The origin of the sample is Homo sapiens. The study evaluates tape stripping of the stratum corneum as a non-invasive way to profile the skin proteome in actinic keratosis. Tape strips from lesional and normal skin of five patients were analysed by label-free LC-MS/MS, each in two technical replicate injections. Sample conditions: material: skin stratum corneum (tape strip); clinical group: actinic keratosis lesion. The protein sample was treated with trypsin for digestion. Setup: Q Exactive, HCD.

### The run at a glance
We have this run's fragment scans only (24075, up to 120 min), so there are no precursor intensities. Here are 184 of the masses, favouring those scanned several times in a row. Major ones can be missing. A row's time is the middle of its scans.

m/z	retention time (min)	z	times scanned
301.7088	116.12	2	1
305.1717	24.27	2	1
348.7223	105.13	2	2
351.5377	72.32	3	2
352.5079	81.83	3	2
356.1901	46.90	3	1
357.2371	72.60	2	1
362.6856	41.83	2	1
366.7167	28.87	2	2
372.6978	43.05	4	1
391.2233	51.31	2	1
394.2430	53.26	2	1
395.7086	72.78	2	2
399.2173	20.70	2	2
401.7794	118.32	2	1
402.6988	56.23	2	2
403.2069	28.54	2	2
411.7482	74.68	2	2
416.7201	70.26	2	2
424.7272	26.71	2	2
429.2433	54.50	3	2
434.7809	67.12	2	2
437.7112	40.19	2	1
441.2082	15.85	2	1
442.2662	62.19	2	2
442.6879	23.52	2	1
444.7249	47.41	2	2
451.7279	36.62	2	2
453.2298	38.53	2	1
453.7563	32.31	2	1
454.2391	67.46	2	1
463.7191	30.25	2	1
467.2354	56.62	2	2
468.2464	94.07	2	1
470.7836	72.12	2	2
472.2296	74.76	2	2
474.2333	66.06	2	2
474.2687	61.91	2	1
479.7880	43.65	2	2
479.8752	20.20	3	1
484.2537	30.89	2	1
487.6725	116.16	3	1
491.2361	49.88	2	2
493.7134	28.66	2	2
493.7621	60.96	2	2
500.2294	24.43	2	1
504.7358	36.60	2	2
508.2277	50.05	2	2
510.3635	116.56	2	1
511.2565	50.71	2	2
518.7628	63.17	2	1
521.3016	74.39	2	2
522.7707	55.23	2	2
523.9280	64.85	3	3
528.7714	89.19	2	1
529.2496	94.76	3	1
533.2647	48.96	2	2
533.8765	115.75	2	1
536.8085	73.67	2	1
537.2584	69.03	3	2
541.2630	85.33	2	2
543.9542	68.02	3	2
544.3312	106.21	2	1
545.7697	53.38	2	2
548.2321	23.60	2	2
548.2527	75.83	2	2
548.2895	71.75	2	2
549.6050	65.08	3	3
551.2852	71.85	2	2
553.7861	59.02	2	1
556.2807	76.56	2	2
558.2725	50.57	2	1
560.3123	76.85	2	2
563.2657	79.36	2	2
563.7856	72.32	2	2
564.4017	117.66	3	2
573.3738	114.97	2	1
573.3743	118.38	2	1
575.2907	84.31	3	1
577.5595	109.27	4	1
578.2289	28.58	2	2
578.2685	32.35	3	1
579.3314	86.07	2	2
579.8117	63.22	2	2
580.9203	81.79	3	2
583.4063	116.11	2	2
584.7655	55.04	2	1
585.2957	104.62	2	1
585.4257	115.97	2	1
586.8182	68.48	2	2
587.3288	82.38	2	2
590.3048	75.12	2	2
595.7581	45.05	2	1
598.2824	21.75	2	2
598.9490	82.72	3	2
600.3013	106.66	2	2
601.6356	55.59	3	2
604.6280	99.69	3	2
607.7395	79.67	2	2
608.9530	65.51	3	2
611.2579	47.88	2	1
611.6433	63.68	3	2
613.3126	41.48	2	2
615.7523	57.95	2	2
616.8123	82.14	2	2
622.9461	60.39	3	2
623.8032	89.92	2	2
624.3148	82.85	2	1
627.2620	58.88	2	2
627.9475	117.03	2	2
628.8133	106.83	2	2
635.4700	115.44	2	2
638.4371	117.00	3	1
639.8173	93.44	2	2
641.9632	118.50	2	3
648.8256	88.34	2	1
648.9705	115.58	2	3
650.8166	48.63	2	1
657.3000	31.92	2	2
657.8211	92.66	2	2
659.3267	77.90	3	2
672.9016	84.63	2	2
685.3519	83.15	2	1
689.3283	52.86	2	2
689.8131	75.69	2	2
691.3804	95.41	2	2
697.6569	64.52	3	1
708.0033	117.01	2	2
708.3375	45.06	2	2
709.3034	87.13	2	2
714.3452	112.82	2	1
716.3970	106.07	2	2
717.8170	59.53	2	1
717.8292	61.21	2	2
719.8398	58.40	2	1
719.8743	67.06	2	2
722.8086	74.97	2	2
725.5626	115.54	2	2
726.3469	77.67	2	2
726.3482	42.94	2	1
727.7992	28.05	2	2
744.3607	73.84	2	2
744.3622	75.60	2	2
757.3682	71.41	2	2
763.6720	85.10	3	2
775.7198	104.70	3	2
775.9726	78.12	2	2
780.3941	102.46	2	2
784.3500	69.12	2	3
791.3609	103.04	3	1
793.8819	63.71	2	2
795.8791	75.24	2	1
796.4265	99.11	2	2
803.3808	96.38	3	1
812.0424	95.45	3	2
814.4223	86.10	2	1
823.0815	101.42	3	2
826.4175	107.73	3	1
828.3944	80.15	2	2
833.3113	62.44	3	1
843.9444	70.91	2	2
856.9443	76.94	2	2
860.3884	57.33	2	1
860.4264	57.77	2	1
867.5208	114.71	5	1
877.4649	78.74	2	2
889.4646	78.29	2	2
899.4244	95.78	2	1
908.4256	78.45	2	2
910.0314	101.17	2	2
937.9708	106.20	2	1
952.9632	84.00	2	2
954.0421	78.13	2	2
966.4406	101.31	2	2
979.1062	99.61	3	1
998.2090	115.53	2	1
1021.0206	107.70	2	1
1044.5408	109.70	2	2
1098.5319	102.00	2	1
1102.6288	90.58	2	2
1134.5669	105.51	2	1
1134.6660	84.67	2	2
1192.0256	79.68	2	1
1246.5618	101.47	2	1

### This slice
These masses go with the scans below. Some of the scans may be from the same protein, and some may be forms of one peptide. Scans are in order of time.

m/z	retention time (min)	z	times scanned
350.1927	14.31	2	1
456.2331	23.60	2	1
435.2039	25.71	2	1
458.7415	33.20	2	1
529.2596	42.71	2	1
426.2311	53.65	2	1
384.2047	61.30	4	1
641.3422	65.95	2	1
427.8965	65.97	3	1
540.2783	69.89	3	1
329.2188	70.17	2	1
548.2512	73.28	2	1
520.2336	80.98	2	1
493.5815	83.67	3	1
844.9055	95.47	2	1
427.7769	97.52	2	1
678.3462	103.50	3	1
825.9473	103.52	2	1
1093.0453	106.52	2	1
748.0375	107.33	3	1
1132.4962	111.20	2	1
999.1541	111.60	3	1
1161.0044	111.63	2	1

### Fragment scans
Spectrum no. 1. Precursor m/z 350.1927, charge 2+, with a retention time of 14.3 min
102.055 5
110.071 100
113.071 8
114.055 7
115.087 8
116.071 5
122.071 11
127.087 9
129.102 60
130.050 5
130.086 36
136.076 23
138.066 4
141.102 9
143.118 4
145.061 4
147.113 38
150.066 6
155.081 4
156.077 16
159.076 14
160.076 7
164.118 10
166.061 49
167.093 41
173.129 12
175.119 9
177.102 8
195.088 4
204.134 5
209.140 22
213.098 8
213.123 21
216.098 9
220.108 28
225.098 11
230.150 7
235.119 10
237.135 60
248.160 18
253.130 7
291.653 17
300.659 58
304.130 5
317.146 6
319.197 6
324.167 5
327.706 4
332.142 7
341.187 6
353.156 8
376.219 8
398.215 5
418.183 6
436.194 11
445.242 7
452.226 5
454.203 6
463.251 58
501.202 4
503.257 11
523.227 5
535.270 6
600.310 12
Labelled peaks:
- 147.11: y1 +K
- 248.16: y2 +T
- 319.20: y3 +A
- 376.22: y4 +G
- 463.25: y5 +S
- 600.31: y6 +H
- 300.66: y6++
- 237.14: b2 +VH
- 324.17: b3 +S
- 452.23: b5 +GA
- 129.10: y1-H2O
- 130.09: y1-NH3
- 230.15: y2-H2O
- 445.24: y5-H2O
- 291.65: y6-H2O++
- 209.14: a2
- 341.19: precursor-H2O++
- 145.06: internal SG
- 216.10: internal SGA
- 225.10: internal HS
- 317.15: internal SGAT
- 353.16: internal HSGA
- 110.07: immonium H
Rank 1: VHSGATK [almost certain, 99%]
Source protein: Bleomycin hydrolase (BLMH, Q13867)

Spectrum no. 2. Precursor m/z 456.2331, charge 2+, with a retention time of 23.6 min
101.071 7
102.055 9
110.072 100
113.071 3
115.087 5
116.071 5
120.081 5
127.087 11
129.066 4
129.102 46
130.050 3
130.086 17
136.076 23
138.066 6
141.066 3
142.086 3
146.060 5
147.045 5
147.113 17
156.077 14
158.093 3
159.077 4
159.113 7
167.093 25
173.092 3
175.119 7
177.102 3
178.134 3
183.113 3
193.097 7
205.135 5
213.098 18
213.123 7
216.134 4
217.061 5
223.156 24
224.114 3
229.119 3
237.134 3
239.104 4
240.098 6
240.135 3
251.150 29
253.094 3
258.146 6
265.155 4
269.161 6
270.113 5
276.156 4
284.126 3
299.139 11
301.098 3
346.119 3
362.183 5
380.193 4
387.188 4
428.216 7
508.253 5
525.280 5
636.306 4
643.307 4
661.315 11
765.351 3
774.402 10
Labelled peaks:
- 147.11: y1 +K
- 276.16: y2 +E
- 661.32: y5 +EQQ
- 774.40: y6 +L
- 251.15: b2 +HL
- 380.19: b3 +E
- 508.25: b4 +Q
- 636.31: b5 +Q
- 765.35: b6 +E
- 129.10: y1-H2O
- 130.09: y1-NH3
- 258.15: y2-H2O
- 387.19: y3-NH3
- 643.31: y5-H2O
- 362.18: b3-H2O
- 223.16: a2
- 101.07: immonium Q
- 102.06: immonium E
- 110.07: immonium H
Rank 1: HLEQQEK [almost certain, 99%]
Source protein: Involucrin (IVL, P07476)

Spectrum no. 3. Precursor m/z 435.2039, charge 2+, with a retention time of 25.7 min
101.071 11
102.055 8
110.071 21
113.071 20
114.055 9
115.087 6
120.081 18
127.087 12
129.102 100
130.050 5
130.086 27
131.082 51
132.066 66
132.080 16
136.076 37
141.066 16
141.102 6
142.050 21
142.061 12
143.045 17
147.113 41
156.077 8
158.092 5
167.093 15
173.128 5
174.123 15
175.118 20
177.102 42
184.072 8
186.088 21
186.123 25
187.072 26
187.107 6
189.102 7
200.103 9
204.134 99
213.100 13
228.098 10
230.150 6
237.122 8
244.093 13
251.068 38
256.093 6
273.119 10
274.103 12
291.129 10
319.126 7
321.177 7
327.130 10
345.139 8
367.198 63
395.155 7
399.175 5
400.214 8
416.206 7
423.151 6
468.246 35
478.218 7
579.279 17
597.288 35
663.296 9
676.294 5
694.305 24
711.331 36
Labelled peaks:
- 147.11: y1 +K
- 204.13: y2 +G
- 367.20: y3 +Y
- 468.25: y4 +T
- 597.29: y5 +E
- 711.33: y6 +N
- 273.12: b2 +[Carbamidomethyl]-TN
- 129.10: y1-H2O
- 130.09: y1-NH3
- 186.12: y2-H2O
- 187.11: y2-NH3
- 579.28: y5-H2O
- 694.31: y6-NH3
- 256.09: b2-NH3
- 131.08: a1
- 327.13: internal NET-H2O
- 345.14: internal NET
- 102.06: immonium E
- 136.08: immonium Y
Rank 1: [Carbamidomethyl]-TNETYGK [highly likely, 85%]
Source protein: Cystatin-A (CSTA, P01040)

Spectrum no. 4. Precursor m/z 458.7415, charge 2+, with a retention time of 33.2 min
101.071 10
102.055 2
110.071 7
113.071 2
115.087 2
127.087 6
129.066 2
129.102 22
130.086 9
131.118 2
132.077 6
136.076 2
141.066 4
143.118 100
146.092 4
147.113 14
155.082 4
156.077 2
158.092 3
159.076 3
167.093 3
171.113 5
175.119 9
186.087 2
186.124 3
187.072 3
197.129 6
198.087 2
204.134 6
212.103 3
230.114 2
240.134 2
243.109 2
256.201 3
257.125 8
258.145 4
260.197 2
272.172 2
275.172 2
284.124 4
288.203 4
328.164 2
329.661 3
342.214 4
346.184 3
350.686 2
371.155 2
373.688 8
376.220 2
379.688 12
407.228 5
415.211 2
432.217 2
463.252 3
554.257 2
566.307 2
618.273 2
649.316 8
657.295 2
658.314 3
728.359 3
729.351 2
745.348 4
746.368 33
Labelled peaks:
- 147.11: y1 +K
- 275.17: y2 +Q
- 376.22: y3 +T
- 463.25: y4 +S
- 649.32: y6 +GE
- 746.37: y7 +P
- 373.69: y7++
- 171.11: b1 +[Carbamidomethyl]-I
- 129.10: y1-H2O
- 130.09: y1-NH3
- 258.15: y2-NH3
- 728.36: y7-H2O
- 143.12: a1
- 127.09: internal PG-CO
- 155.08: internal PG
- 159.08: internal GE-CO
- 187.07: internal GE
- 212.10: internal TQ-H2O
- 230.11: internal TQ
- 284.12: internal PGE
- 371.16: internal PGES
- 101.07: immonium Q
- 102.06: immonium E
Rank 1: [Carbamidomethyl]-IPGESTQK [highly likely, 90%]
Source protein: Omega-amidase NIT2 (NIT2, Q9NQR4)

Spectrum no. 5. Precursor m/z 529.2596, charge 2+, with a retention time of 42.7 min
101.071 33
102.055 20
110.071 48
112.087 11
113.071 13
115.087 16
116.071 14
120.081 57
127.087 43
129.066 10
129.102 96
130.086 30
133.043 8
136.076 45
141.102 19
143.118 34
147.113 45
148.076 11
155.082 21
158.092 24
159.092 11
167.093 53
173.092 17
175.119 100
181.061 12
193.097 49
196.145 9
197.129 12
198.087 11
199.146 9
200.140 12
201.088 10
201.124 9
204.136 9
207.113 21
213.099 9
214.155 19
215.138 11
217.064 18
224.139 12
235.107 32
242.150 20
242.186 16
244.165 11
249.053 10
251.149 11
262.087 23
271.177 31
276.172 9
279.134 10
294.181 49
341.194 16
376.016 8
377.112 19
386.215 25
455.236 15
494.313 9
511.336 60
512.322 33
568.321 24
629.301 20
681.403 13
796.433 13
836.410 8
Labelled peaks:
- 147.11: y1 +K
- 341.19: y2 +H[Carbamidomethyl]
- 455.24: y3 +N
- 568.32: y4 +L
- 681.40: y5 +I
- 796.43: y6 +D
- 262.09: b2 +M[Oxidation]N
- 377.11: b3 +D
- 129.10: y1-H2O
- 130.09: y1-NH3
- 198.09: b2-CH4SO
- 110.07: immonium H
Rank 1: M[Oxidation]NDILNH[Carbamidomethyl]K [more likely than not, 75%]
Source protein: Bleomycin hydrolase (BLMH, Q13867), if the peptide is right

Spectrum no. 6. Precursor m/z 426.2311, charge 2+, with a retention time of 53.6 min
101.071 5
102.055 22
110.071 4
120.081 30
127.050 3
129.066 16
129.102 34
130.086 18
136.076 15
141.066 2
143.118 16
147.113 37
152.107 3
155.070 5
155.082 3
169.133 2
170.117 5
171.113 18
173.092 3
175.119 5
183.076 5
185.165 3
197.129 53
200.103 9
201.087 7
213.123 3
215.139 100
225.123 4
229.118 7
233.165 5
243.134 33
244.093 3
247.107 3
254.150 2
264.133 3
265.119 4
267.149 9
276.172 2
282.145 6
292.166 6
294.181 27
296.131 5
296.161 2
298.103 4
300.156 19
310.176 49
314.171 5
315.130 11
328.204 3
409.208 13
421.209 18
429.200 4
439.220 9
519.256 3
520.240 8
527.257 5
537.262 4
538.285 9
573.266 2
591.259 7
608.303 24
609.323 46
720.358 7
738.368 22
Labelled peaks:
- 147.11: y1 +K
- 310.18: y2 +Y
- 439.22: y3 +Q[Deamidated]
- 538.29: y4 +V
- 609.32: y5 +A
- 738.37: y6 +E
- 243.13: b2 +LE
- 314.17: b3 +A
- 129.10: y1-H2O
- 130.09: y1-NH3
- 292.17: y2-H2O
- 421.21: y3-H2O
- 720.36: y6-H2O
- 225.12: b2-H2O
- 296.16: b3-H2O
- 215.14: a2
- 143.12: internal AV-CO
- 171.11: internal AV
- 173.09: internal EA-CO
- 183.08: internal EA-H2O
- 201.09: internal EA
- 229.12: internal VQ[Deamidated]
- 282.15: internal EAV-H2O
- 300.16: internal EAV
- 429.20: internal EAVQ[Deamidated]
- 102.06: immonium E
- 136.08: immonium Y
Rank 1: LEAVQ[Deamidated]YK [almost certain, 99%]
Source protein: Cystatin-A (CSTA, P01040)

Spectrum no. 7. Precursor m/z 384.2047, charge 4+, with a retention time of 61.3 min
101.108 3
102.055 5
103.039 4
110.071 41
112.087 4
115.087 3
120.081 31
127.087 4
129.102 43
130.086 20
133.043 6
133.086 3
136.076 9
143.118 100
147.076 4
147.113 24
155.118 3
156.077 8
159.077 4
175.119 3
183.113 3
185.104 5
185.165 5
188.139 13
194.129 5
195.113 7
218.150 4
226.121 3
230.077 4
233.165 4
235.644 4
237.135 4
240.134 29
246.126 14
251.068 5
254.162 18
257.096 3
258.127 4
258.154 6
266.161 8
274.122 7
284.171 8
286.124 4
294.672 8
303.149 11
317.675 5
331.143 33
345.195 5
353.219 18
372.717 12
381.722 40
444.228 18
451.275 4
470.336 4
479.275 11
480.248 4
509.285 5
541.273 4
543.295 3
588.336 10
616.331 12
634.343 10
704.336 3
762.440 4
Labelled peaks:
- 147.11: y1 +K
- 284.17: y2 +H
- 509.29: y4 +PQ
- 762.44: y6 +PR
- 381.72: y6++
- 331.14: b2 +[Carbamidomethyl]-IC[Carbamidomethyl]
- 444.23: b3 +L
- 543.30: b4 +V
- 129.10: y1-H2O
- 130.09: y1-NH3
- 266.16: y2-H2O
- 143.12: a1
- 303.15: a2
- 226.12: internal PQ
- 230.08: internal ND
- 246.13: internal C[Carbamidomethyl]L-CO
- 254.16: internal PR
- 274.12: internal C[Carbamidomethyl]L
- 479.28: internal PRPQ
- 616.33: internal PRPQH
- 101.11: immonium K
- 110.07: immonium H
- 112.09: immonium R-NH3
- 133.04: immonium C(cam)
Rank 1: [Carbamidomethyl]-IC[Carbamidomethyl]LVNDPRPQHK [more likely than not, 75%]
Source protein: Bleomycin hydrolase (BLMH, Q13867), if the peptide is right

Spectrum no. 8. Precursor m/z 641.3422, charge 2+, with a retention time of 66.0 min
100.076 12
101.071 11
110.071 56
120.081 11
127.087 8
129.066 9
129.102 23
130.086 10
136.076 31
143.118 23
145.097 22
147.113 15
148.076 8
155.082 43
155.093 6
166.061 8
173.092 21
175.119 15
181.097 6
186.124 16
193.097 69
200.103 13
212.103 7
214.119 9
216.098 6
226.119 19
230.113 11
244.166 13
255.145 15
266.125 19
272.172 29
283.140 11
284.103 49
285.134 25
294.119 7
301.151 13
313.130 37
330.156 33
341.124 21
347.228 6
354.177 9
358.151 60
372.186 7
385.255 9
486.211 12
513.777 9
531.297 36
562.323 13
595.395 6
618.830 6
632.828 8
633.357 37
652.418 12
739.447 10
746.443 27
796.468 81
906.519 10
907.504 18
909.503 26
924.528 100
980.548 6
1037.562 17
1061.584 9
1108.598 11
Labelled peaks:
- 175.12: y1 +R
- 272.17: y2 +P
- 385.26: y3 +L
- 595.40: y5 +PI
- 652.42: y6 +G
- 739.45: y7 +S
- 796.47: y8 +G
- 924.53: y9 +Q
- 1061.58: y10 +H
- 531.30: y10++
- 358.15: b2 +[Carbamidomethyl]-YH
- 486.21: b3 +Q
- 255.15: y2-NH3
- 906.52: y9-H2O
- 907.50: y9-NH3
- 193.10: a1
- 330.16: a2
- 632.83: precursor-NH3++
- 127.09: internal GP-CO
- 155.08: internal GP
- 266.13: internal HQ
- 101.07: immonium Q
- 110.07: immonium H
- 136.08: immonium Y
Rank 1: [Carbamidomethyl]-YHQGSGPILPR [highly likely, 85%]
Source protein: Kallikrein-10 (KLK10, O43240)

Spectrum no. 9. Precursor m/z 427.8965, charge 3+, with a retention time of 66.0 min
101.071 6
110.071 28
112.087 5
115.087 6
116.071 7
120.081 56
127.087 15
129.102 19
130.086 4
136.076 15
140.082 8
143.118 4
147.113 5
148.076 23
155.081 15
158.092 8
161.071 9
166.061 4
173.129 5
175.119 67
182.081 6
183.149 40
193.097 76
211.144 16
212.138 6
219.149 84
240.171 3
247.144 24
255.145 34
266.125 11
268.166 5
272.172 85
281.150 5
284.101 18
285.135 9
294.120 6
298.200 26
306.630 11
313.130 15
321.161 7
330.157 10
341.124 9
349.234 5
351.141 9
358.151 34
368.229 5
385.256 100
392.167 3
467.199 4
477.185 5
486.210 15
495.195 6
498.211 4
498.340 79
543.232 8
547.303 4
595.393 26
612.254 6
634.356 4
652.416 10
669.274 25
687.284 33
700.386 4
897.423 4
Same neutral mass as scan 8, in a different charge state and at about the same time. Recurring here: scan 8's b2, b3, y1, y2, y3, y5 and y6.
Labelled peaks:
- 175.12: y1 +R
- 272.17: y2 +P
- 385.26: y3 +L
- 498.34: y4 +I
- 595.39: y5 +P
- 298.20: y5++
- 652.42: y6 +G
- 358.15: b2 +[Carbamidomethyl]-YH
- 486.21: b3 +Q
- 543.23: b4 +G
- 687.28: b6 +SG
- 897.42: b8 +PI
- 158.09: y1-NH3
- 255.15: y2-NH3
- 368.23: y3-NH3
- 612.25: b5-H2O
- 306.63: b5-H2O++
- 669.27: b6-H2O
- 193.10: a1
- 330.16: a2
- 127.09: internal GP-CO
- 155.08: internal GP
- 183.15: internal PI-CO
- 211.14: internal PI
- 266.13: internal HQ
- 268.17: internal GPI
- 101.07: immonium Q
- 110.07: immonium H
- 112.09: immonium R-NH3
- 136.08: immonium Y
Rank 1: [Carbamidomethyl]-YHQGSGPILPR [about even, 60%] / YH[Carbamidomethyl]QGSGPILPR [less likely, 10%]
Localization is not certain.
Source protein: Kallikrein-10 (KLK10, O43240), if the peptide is right

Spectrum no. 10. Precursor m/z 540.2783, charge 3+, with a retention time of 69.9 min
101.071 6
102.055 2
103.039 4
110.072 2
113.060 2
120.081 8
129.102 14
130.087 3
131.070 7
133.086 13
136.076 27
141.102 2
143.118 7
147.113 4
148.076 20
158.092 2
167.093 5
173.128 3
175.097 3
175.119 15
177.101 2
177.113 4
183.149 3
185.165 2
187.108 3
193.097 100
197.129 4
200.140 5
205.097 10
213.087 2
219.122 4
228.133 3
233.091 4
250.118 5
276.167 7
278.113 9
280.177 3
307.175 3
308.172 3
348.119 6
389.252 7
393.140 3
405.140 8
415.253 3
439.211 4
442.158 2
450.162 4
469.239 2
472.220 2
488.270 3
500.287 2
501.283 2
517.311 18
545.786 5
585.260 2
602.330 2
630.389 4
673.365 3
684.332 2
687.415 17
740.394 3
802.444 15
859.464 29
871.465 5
Labelled peaks:
- 175.12: y1 +R
- 501.28: y5
- 602.33: y6 +T
- 673.37: y7 +A
- 228.13: b2 +[Carbamidomethyl]-AV
- 585.26: b5 +DNQ
- 684.33: b6 +V
- 158.09: y1-NH3
- 101.07: a1
- 200.14: a2
- 136.08: immonium Y
Rank 1: [Carbamidomethyl]-AVDNQVYVATASPAR [about even, 40%]
Source protein: Omega-amidase NIT2 (NIT2, Q9NQR4), if the peptide is right

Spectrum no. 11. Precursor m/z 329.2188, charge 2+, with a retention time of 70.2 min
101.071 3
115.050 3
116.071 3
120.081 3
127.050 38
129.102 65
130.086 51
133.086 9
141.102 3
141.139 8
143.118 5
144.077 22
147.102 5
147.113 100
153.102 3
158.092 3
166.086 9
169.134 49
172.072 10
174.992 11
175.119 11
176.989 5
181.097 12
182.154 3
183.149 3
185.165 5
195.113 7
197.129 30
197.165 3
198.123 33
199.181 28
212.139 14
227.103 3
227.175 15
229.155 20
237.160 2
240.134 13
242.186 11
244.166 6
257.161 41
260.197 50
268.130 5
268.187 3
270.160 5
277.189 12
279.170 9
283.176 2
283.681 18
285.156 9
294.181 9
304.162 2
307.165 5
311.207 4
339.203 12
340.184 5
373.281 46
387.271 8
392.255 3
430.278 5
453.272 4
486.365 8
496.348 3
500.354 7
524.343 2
Labelled peaks:
- 147.11: y1 +K
- 260.20: y2 +I
- 373.28: y3 +I
- 486.37: y4 +L
- 115.05: b2 +GG
- 172.07: b3 +G
- 285.16: b4 +L
- 129.10: y1-H2O
- 130.09: y1-NH3
- 242.19: y2-H2O
- 144.08: a3
- 257.16: a4
Rank 1: GGGLIIK [highly likely, 90%]
Source protein: BBSome complex member BBS1 (BBS1, Q8NFJ9)

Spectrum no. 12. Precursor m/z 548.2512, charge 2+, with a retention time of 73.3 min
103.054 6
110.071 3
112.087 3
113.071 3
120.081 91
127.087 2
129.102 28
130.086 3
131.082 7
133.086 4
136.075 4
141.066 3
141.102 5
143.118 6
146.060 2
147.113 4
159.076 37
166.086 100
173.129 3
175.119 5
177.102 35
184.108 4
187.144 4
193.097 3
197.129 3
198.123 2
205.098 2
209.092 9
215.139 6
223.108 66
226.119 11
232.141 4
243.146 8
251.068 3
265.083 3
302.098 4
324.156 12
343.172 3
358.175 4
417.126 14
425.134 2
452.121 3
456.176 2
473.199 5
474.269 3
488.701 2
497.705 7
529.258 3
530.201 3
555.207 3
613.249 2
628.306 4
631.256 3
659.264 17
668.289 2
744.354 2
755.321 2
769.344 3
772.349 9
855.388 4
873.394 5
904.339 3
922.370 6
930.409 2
Labelled peaks:
- 166.09: y1 +F
- 223.11: y2 +G
- 324.16: y3 +T
- 243.15: b2 +NK
- 358.18: b3 +D
- 473.20: b4 +D
- 659.26: b5 +E[Carbamidomethyl]
- 772.35: b6 +L
- 873.39: b7 +T
- 930.41: b8 +G
- 205.10: y2-H2O
- 226.12: b2-NH3
- 456.18: b4-NH3
- 755.32: b6-NH3
- 855.39: b7-H2O
- 744.35: a6
- 131.08: internal TG-CO
- 141.07: internal TG-H2O
- 159.08: internal TG
- 187.14: internal LT-CO
- 197.13: internal LT-H2O
- 215.14: internal LT
- 302.10: internal DE[Carbamidomethyl]
- 417.13: internal DDE[Carbamidomethyl]
- 120.08: immonium F
Rank 1: NKDDE[Carbamidomethyl]LTGF [more likely than not, 75%]
Source protein: Cystatin-A (CSTA, P01040), if the peptide is right

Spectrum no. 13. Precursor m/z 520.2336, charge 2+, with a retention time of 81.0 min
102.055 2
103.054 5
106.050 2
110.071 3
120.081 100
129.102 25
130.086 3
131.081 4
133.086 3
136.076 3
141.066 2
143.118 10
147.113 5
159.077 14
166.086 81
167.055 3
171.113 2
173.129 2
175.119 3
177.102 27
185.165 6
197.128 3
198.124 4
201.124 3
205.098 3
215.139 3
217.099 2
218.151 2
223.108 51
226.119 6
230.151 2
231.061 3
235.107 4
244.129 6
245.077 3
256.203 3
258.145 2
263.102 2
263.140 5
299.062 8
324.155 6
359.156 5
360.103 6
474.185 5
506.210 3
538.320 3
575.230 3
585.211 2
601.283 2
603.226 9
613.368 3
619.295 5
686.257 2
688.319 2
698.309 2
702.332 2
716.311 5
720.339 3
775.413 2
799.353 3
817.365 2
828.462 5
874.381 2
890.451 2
Labelled peaks:
- 166.09: y1 +F
- 223.11: y2 +G
- 324.16: y3 +T
- 244.13: b2 +N[Deamidated]K
- 359.16: b3 +D
- 474.19: b4 +D
- 603.23: b5 +E
- 716.31: b6 +L
- 817.37: b7 +T
- 874.38: b8 +G
- 205.10: y2-H2O
- 226.12: b2-H2O
- 585.21: b5-H2O
- 799.35: b7-H2O
- 575.23: a5
- 688.32: a6
- 131.08: internal TG-CO
- 141.07: internal TG-H2O
- 159.08: internal TG
- 197.13: internal LT-H2O
- 215.14: internal LT
- 231.06: internal DD
- 245.08: internal DE
- 360.10: internal DDE
- 102.06: immonium E
- 120.08: immonium F
Rank 1: N[Deamidated]KDDELTGF [almost certain, 98%]
Source protein: Cystatin-A (CSTA, P01040)

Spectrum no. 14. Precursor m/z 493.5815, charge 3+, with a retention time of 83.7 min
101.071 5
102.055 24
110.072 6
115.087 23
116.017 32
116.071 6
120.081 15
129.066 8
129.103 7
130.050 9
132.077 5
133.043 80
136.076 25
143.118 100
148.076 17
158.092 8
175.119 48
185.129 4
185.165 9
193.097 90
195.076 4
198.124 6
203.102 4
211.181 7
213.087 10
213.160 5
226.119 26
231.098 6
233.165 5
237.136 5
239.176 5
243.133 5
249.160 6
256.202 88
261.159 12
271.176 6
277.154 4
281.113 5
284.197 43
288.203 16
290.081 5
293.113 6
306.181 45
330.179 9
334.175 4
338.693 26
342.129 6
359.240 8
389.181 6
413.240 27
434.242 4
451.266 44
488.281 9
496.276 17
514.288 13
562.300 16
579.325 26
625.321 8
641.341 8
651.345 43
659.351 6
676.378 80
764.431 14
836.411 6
Labelled peaks: none
Rank 1: unassigned

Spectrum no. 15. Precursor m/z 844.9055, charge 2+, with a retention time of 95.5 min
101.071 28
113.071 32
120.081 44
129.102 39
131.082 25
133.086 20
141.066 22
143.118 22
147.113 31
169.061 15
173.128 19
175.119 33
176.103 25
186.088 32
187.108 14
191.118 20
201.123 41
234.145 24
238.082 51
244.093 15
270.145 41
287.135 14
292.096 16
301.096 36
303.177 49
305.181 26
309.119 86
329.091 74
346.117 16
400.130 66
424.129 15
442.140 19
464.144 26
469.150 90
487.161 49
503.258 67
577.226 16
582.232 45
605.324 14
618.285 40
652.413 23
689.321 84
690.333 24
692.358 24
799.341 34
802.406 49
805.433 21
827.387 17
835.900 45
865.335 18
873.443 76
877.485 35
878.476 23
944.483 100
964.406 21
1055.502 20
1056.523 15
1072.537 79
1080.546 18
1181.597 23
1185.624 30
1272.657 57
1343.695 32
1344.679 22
Labelled peaks: none
Rank 1: no reliable match

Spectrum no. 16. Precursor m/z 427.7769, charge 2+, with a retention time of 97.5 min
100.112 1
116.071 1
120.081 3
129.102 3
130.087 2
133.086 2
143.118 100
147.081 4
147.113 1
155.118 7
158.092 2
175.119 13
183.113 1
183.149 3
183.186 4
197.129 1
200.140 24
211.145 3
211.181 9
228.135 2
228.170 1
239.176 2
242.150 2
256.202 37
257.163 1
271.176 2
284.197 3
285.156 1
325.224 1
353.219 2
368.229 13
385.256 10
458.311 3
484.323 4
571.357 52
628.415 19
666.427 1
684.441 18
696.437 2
Labelled peaks:
- 175.12: y1 +R
- 385.26: y3 +PL
- 484.32: y4 +V
- 571.36: y5 +S
- 684.44: y6 +L
- 284.20: b2 +[Carbamidomethyl]-LL
- 158.09: y1-NH3
- 271.18: y2-NH3
- 368.23: y3-NH3
- 666.43: y6-H2O
- 353.22: b3-H2O
- 143.12: a1
- 256.20: a2
- 183.15: internal PL-CO
- 197.13: internal VP
- 211.15: internal PL
Rank 1: [Carbamidomethyl]-LLSVPLR [highly likely, 90%]
Source protein: Apoptosis-associated speck-like protein containing a CARD (PYCARD, Q9ULZ3)

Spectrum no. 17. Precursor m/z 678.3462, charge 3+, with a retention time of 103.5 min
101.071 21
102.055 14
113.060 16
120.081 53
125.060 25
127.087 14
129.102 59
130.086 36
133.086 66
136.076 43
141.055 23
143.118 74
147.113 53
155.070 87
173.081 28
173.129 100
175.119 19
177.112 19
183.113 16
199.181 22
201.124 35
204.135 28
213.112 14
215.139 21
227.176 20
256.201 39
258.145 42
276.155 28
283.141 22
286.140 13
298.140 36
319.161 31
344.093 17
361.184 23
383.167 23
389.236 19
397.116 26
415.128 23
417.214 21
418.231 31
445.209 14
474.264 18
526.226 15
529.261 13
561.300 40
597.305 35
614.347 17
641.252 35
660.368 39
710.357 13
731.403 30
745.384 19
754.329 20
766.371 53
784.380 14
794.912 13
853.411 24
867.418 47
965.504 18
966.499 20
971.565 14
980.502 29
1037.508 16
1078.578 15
Labelled peaks:
- 147.11: y1 +K
- 319.16: y2 +D[Carbamidomethyl]
- 418.23: y3 +V
- 766.37: y6 +GYQ
- 867.42: y7 +T
- 980.50: y8 +L
- 201.12: b2 +SL
- 597.31: b6
- 129.10: y1-H2O
- 130.09: y1-NH3
- 529.26: y4-NH3
- 710.36: y12-NH3++
- 183.11: b2-H2O
- 173.13: a2
- 283.14: internal PGQ
- 526.23: internal PGQNE
- 641.25: internal PGQNED
- 101.07: immonium Q
- 102.06: immonium E
- 136.08: immonium Y
Rank 1: SLPGQNEDLVLTGYQVD[Carbamidomethyl]K [about even, 40%]
Source protein: Cystatin-A (CSTA, P01040), if the peptide is right

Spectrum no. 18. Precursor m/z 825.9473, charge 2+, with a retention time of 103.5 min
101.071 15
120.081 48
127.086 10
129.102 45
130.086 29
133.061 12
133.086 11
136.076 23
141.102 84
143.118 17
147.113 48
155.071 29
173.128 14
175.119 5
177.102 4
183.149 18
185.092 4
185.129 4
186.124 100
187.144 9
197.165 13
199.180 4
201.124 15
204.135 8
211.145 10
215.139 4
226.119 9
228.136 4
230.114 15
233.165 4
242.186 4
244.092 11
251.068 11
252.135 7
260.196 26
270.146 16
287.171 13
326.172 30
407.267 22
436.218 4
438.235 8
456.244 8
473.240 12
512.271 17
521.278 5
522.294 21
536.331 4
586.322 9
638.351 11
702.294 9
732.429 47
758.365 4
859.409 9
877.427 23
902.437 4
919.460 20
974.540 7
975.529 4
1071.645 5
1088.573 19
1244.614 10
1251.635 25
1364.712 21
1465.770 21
Labelled peaks:
- 147.11: y1 +K
- 260.20: y2 +L
- 407.27: y3 +F
- 522.29: y4 +D
- 732.43: y6 +PI
- 974.54: y8 +NQ
- 1088.57: y9 +N
- 1251.64: y10 +Y
- 1364.71: y11 +L
- 1465.77: y12 +T
- 186.12: b1 +[Carbamidomethyl]-K
- 287.17: b2 +T
- 919.46: b7
- 1244.61: b10 +PID
- 129.10: y1-H2O
- 130.09: y1-NH3
- 242.19: y2-H2O
- 270.15: b2-NH3
- 902.44: b7-NH3
- 183.15: internal PI-CO
- 187.14: internal TL-CO
- 211.15: internal PI
- 215.14: internal TL
- 226.12: internal QP
- 326.17: internal PID
- 473.24: internal PIDF
- 586.32: internal PIDFL
- 101.07: immonium Q
- 120.08: immonium F
- 136.08: immonium Y
Rank 1: [Carbamidomethyl]-KTLYNNQPIDFLK [highly likely, 85%]
Source protein: Bleomycin hydrolase (BLMH, Q13867)

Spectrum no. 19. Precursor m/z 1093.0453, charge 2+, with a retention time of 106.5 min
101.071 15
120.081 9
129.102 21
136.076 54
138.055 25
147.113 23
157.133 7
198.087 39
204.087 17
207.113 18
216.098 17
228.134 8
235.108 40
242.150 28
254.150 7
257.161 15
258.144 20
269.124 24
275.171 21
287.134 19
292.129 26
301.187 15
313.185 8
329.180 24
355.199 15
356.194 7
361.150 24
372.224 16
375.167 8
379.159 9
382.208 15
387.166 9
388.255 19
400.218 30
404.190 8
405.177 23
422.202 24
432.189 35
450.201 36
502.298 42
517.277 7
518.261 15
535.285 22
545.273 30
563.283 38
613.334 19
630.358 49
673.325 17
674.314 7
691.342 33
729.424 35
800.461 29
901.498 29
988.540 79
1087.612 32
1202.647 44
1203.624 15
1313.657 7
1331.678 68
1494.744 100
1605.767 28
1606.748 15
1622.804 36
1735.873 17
Labelled peaks:
- 147.11: y1 +K
- 275.17: y2 +Q
- 388.26: y3 +L
- 502.30: y4 +N
- 630.36: y5 +Q
- 729.42: y6 +V
- 800.46: y7 +A
- 988.54: y9 +ST
- 1087.61: y10 +V
- 1202.65: y11 +D
- 1331.68: y12 +E
- 1494.74: y13 +Y
- 1622.80: y14 +Q
- 1735.87: y15 +L
- 235.11: b2 +YA
- 292.13: b3 +G
- 379.16: b4 +S
- 450.20: b5 +A
- 563.28: b6 +L
- 691.34: b7 +Q
- 129.10: y1-H2O
- 257.16: y2-H2O
- 258.14: y2-NH3
- 613.33: y5-NH3
- 1313.66: y12-H2O
- 1605.77: y14-NH3
- 361.15: b4-H2O
- 432.19: b5-H2O
- 545.27: b6-H2O
- 673.33: b7-H2O
- 674.31: b7-NH3
- 207.11: a2
- 422.20: a5
- 535.29: a6
- 198.09: internal AGS-H2O
- 216.10: internal AGS
- 228.13: internal VQ
- 242.15: internal LQ
- 287.13: internal AGSA
- 313.19: internal ALQ
- 329.18: internal GSAL
- 356.19: internal QNL
- 400.22: internal SALQ
- 101.07: immonium Q
- 136.08: immonium Y
Rank 1: YAGSALQYEDVSTAVQNLQK [almost certain, 99%]
Source protein: Vacuolar protein sorting-associated protein VTA1 homolog (VTA1, Q9NP79)

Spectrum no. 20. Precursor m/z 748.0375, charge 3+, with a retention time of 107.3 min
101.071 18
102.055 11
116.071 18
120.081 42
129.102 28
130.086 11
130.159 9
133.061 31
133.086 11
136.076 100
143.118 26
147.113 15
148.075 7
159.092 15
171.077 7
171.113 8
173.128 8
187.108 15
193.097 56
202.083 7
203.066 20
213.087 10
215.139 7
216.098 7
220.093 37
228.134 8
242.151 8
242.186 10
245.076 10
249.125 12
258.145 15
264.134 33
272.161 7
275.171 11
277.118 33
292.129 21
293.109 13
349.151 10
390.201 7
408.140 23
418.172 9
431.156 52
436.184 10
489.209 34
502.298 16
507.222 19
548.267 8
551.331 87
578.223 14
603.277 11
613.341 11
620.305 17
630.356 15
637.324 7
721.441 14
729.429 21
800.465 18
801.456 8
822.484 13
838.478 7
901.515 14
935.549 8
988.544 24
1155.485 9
Compared with scan 19, the neutral mass is about 57.01 Da heavier. Shared peaks include that scan's y1, y2, y4, y5, y6, y7 and y9. Moved by the same mass: that scan's b2 to 292.13, b3 to 349.15, b4 to 436.18, b5 to 507.22, b6 to 620.31.
Labelled peaks:
- 147.11: y1 +K
- 275.17: y2 +Q
- 502.30: y4 +NL
- 630.36: y5 +Q
- 729.43: y6 +V
- 800.47: y7 +A
- 901.52: y8 +T
- 988.54: y9 +S
- 292.13: b2 +[Carbamidomethyl]-YA
- 349.15: b3 +G
- 436.18: b4 +S
- 507.22: b5 +A
- 620.31: b6 +L
- 1155.49: b10
- 129.10: y1-H2O
- 130.09: y1-NH3
- 258.15: y2-NH3
- 418.17: b4-H2O
- 489.21: b5-H2O
- 193.10: a1
- 264.13: a2
- 143.12: internal AV-CO
- 171.11: internal AV
- 187.11: internal VS
- 216.10: internal AGS
- 228.13: internal VQ
- 242.15: internal LQ
- 245.08: internal ED
- 272.16: internal SAL
- 408.14: internal YED
- 101.07: immonium Q
- 102.06: immonium E
- 136.08: immonium Y
Rank 1: [Carbamidomethyl]-YAGSALQYEDVSTAVQNLQK [more likely than not, 70%]
Source protein: Vacuolar protein sorting-associated protein VTA1 homolog (VTA1, Q9NP79), if the peptide is right

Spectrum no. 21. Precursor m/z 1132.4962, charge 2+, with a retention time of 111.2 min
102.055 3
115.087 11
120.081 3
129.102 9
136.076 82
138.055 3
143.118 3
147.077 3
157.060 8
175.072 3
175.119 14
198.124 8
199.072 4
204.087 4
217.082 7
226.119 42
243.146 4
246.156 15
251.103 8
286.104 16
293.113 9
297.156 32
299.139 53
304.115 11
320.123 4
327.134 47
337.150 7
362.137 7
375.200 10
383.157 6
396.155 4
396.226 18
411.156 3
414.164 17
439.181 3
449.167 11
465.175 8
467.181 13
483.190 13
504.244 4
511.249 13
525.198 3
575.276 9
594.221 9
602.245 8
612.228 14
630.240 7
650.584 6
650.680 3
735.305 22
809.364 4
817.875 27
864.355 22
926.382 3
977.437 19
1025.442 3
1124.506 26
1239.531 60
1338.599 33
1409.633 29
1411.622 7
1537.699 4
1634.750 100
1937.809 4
Labelled peaks:
- 175.12: y1 +R
- 246.16: y2 +A
- 375.20: y3 +E
- 504.24: y4 +E
- 575.28: y5 +A
- 735.31: y6 +C[Carbamidomethyl]
- 864.36: y7 +E
- 977.44: y8 +L
- 1124.51: y9 +F
- 1239.53: y10 +D
- 1338.60: y11 +V
- 1409.63: y12 +A
- 1537.70: y13 +Q
- 1634.75: y14 +P
- 817.88: y14++
- 327.13: b2 +YY
- 414.16: b3 +S
- 630.24: b5 +SE
- 926.38: b8 +PQA
- 1025.44: b9 +V
- 809.36: y14-NH3++
- 396.16: b3-H2O
- 483.19: b4-H2O
- 612.23: b5-H2O
- 299.14: a2
- 602.25: a5
- 147.08: internal SS-CO
- 157.06: internal SS-H2O
- 175.07: internal SS
- 198.12: internal PQ-CO
- 199.07: internal SE-H2O
- 217.08: internal SE
- 226.12: internal PQ
- 251.10: internal YS
- 286.10: internal SSE-H2O
- 297.16: internal PQA
- 304.12: internal SSE
- 396.23: internal PQAV
- 511.25: internal PQAVD
- 102.06: immonium E
- 120.08: immonium F
- 136.08: immonium Y
Rank 1: YYSSEPQAVDFLEC[Carbamidomethyl]AEEAR [almost certain, 99%]
Source protein: Plasminogen activator inhibitor 2 (SERPINB2, P05120)

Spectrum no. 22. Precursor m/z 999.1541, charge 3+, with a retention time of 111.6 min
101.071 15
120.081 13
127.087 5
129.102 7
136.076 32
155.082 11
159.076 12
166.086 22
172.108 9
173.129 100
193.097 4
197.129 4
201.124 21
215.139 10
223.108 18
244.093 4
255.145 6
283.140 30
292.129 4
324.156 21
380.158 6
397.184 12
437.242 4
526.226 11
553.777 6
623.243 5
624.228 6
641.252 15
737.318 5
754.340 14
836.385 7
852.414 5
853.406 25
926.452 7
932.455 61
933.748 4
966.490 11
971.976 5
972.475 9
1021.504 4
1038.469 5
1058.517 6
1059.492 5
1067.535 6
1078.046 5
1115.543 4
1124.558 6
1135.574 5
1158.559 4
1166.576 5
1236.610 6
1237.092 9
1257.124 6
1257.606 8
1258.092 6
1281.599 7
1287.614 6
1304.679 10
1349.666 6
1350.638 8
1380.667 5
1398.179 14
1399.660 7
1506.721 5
Compared with scan 13, the neutral mass is about 1955.99 Da heavier. Recurring here: scan 13's y1, y2 and y3.
Labelled peaks:
- 166.09: y1 +F
- 223.11: y2 +G
- 324.16: y3 +T
- 437.24: y4 +L
- 1038.47: y9
- 1166.58: y10 +K
- 1281.60: y11 +D
- 1380.67: y12 +V
- 836.39: y14++ +YQ
- 971.98: y17++ +LTG
- 1021.50: y18++ +V
- 1078.05: y19++ +L
- 1135.57: y20++ +D
- 1257.12: y22++ +NE
- 1349.67: y24++ +GQ
- 1398.18: y25++ +P
- 932.46: y25+++
- 201.12: b2 +SL
- 173.13: a2
- 127.09: internal PG-CO
- 155.08: internal PG
- 159.08: internal TG
- 197.13: internal LT-H2O
- 215.14: internal LT
- 244.09: internal NE
- 283.14: internal PGQ
- 292.13: internal YQ
- 397.18: internal PGQN
- 526.23: internal PGQNE
- 641.25: internal PGQNED
- 101.07: immonium Q
- 120.08: immonium F
- 136.08: immonium Y
- 972.48: y17++ iso1
Rank 1: SLPGQNEDLVLTGYQVDKNKDDELTGF [almost certain, 99%]
Source protein: Cystatin-A (CSTA, P01040)

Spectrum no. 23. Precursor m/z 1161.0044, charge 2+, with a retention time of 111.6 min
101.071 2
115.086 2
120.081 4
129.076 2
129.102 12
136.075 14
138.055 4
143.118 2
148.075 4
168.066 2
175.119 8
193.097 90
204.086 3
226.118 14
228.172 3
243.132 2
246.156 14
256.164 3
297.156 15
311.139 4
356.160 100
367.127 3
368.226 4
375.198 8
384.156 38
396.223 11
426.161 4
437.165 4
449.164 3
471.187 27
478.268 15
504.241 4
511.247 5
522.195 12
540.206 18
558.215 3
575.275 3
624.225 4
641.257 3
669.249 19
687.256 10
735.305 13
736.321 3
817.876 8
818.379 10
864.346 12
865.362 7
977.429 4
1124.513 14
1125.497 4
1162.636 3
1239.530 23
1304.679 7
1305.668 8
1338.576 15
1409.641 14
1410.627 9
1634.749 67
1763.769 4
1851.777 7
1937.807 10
Compared with scan 21, this peptide measures about 57.02 Da heavier. The peaks in common include scan 21's y7, y8, y9, y10, y11, y12, y14 and y14++. Moved by the same mass: scan 21's b2 to 384.16, b3 to 471.19, b5 to 687.26.
Labelled peaks:
- 175.12: y1 +R
- 246.16: y2 +A
- 375.20: y3 +E
- 504.24: y4 +E
- 575.28: y5 +A
- 735.31: y6 +C[Carbamidomethyl]
- 864.35: y7 +E
- 977.43: y8 +L
- 1124.51: y9 +F
- 1239.53: y10 +D
- 1338.58: y11 +V
- 1409.64: y12 +A
- 1634.75: y14 +PQ
- 817.88: y14++
- 1763.77: y15 +E
- 384.16: b2 +[Carbamidomethyl]-YY
- 471.19: b3 +S
- 558.22: b4 +S
- 687.26: b5 +E
- 540.21: b4-H2O
- 669.25: b5-H2O
- 193.10: a1
- 356.16: a2
- 226.12: internal PQ
- 243.13: internal LE
- 297.16: internal PQA
- 396.22: internal PQAV
- 511.25: internal PQAVD
- 101.07: immonium Q
- 120.08: immonium F
- 136.08: immonium Y
- 818.38: y14++ iso1
Rank 1: [Carbamidomethyl]-YYSSEPQAVDFLEC[Carbamidomethyl]AEEAR [more likely than not, 70%]
Source protein: Plasminogen activator inhibitor 2 (SERPINB2, P05120), if the peptide is right

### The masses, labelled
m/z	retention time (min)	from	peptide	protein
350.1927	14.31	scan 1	VHSGATK	BLMH
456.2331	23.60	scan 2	HLEQQEK	IVL
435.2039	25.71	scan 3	[Carbamidomethyl]-TNETYGK	CSTA
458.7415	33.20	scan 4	[Carbamidomethyl]-IPGESTQK	NIT2
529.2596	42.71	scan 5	M[Oxidation]NDILNH[Carbamidomethyl]K (uncertain)	BLMH, if the peptide is right
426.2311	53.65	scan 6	LEAVQ[Deamidated]YK	CSTA
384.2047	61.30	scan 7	[Carbamidomethyl]-IC[Carbamidomethyl]LVNDPRPQHK (uncertain)	BLMH, if the peptide is right
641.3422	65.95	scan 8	[Carbamidomethyl]-YHQGSGPILPR	KLK10
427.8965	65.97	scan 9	[Carbamidomethyl]-YHQGSGPILPR (uncertain)	KLK10, if the peptide is right
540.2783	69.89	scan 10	[Carbamidomethyl]-AVDNQVYVATASPAR (only a guess)	NIT2, if the peptide is right
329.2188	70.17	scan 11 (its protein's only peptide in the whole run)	GGGLIIK	BBS1 (rests on one peptide)
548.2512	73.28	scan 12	NKDDE[Carbamidomethyl]LTGF (uncertain)	CSTA, if the peptide is right
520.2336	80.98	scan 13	N[Deamidated]KDDELTGF	CSTA
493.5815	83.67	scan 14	unassigned	-
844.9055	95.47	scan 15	unassigned	-
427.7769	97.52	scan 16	[Carbamidomethyl]-LLSVPLR	PYCARD
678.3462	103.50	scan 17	SLPGQNEDLVLTGYQVD[Carbamidomethyl]K (only a guess)	CSTA, if the peptide is right
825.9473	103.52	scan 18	[Carbamidomethyl]-KTLYNNQPIDFLK	BLMH
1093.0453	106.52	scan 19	YAGSALQYEDVSTAVQNLQK	VTA1
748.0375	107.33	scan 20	[Carbamidomethyl]-YAGSALQYEDVSTAVQNLQK (uncertain)	VTA1, if the peptide is right
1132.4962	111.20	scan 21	YYSSEPQAVDFLEC[Carbamidomethyl]AEEAR	SERPINB2
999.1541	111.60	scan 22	SLPGQNEDLVLTGYQVDKNKDDELTGF	CSTA
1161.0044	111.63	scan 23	[Carbamidomethyl]-YYSSEPQAVDFLEC[Carbamidomethyl]AEEAR (uncertain)	SERPINB2, if the peptide is right

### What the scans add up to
- Scans 1 and 18: 2 peptides of Bleomycin hydrolase (BLMH, Q13867). These scans cover residues 196-202 and 297-309 of its 455 residues. Scans 5 and 7 may belong here too.
- Scans 3, 6, 13 and 22: 4 peptides of Cystatin-A (CSTA, P01040). These scans cover residues 31-44 and 72-98 of its 98 residues. Scans 12 and 17 may belong here too.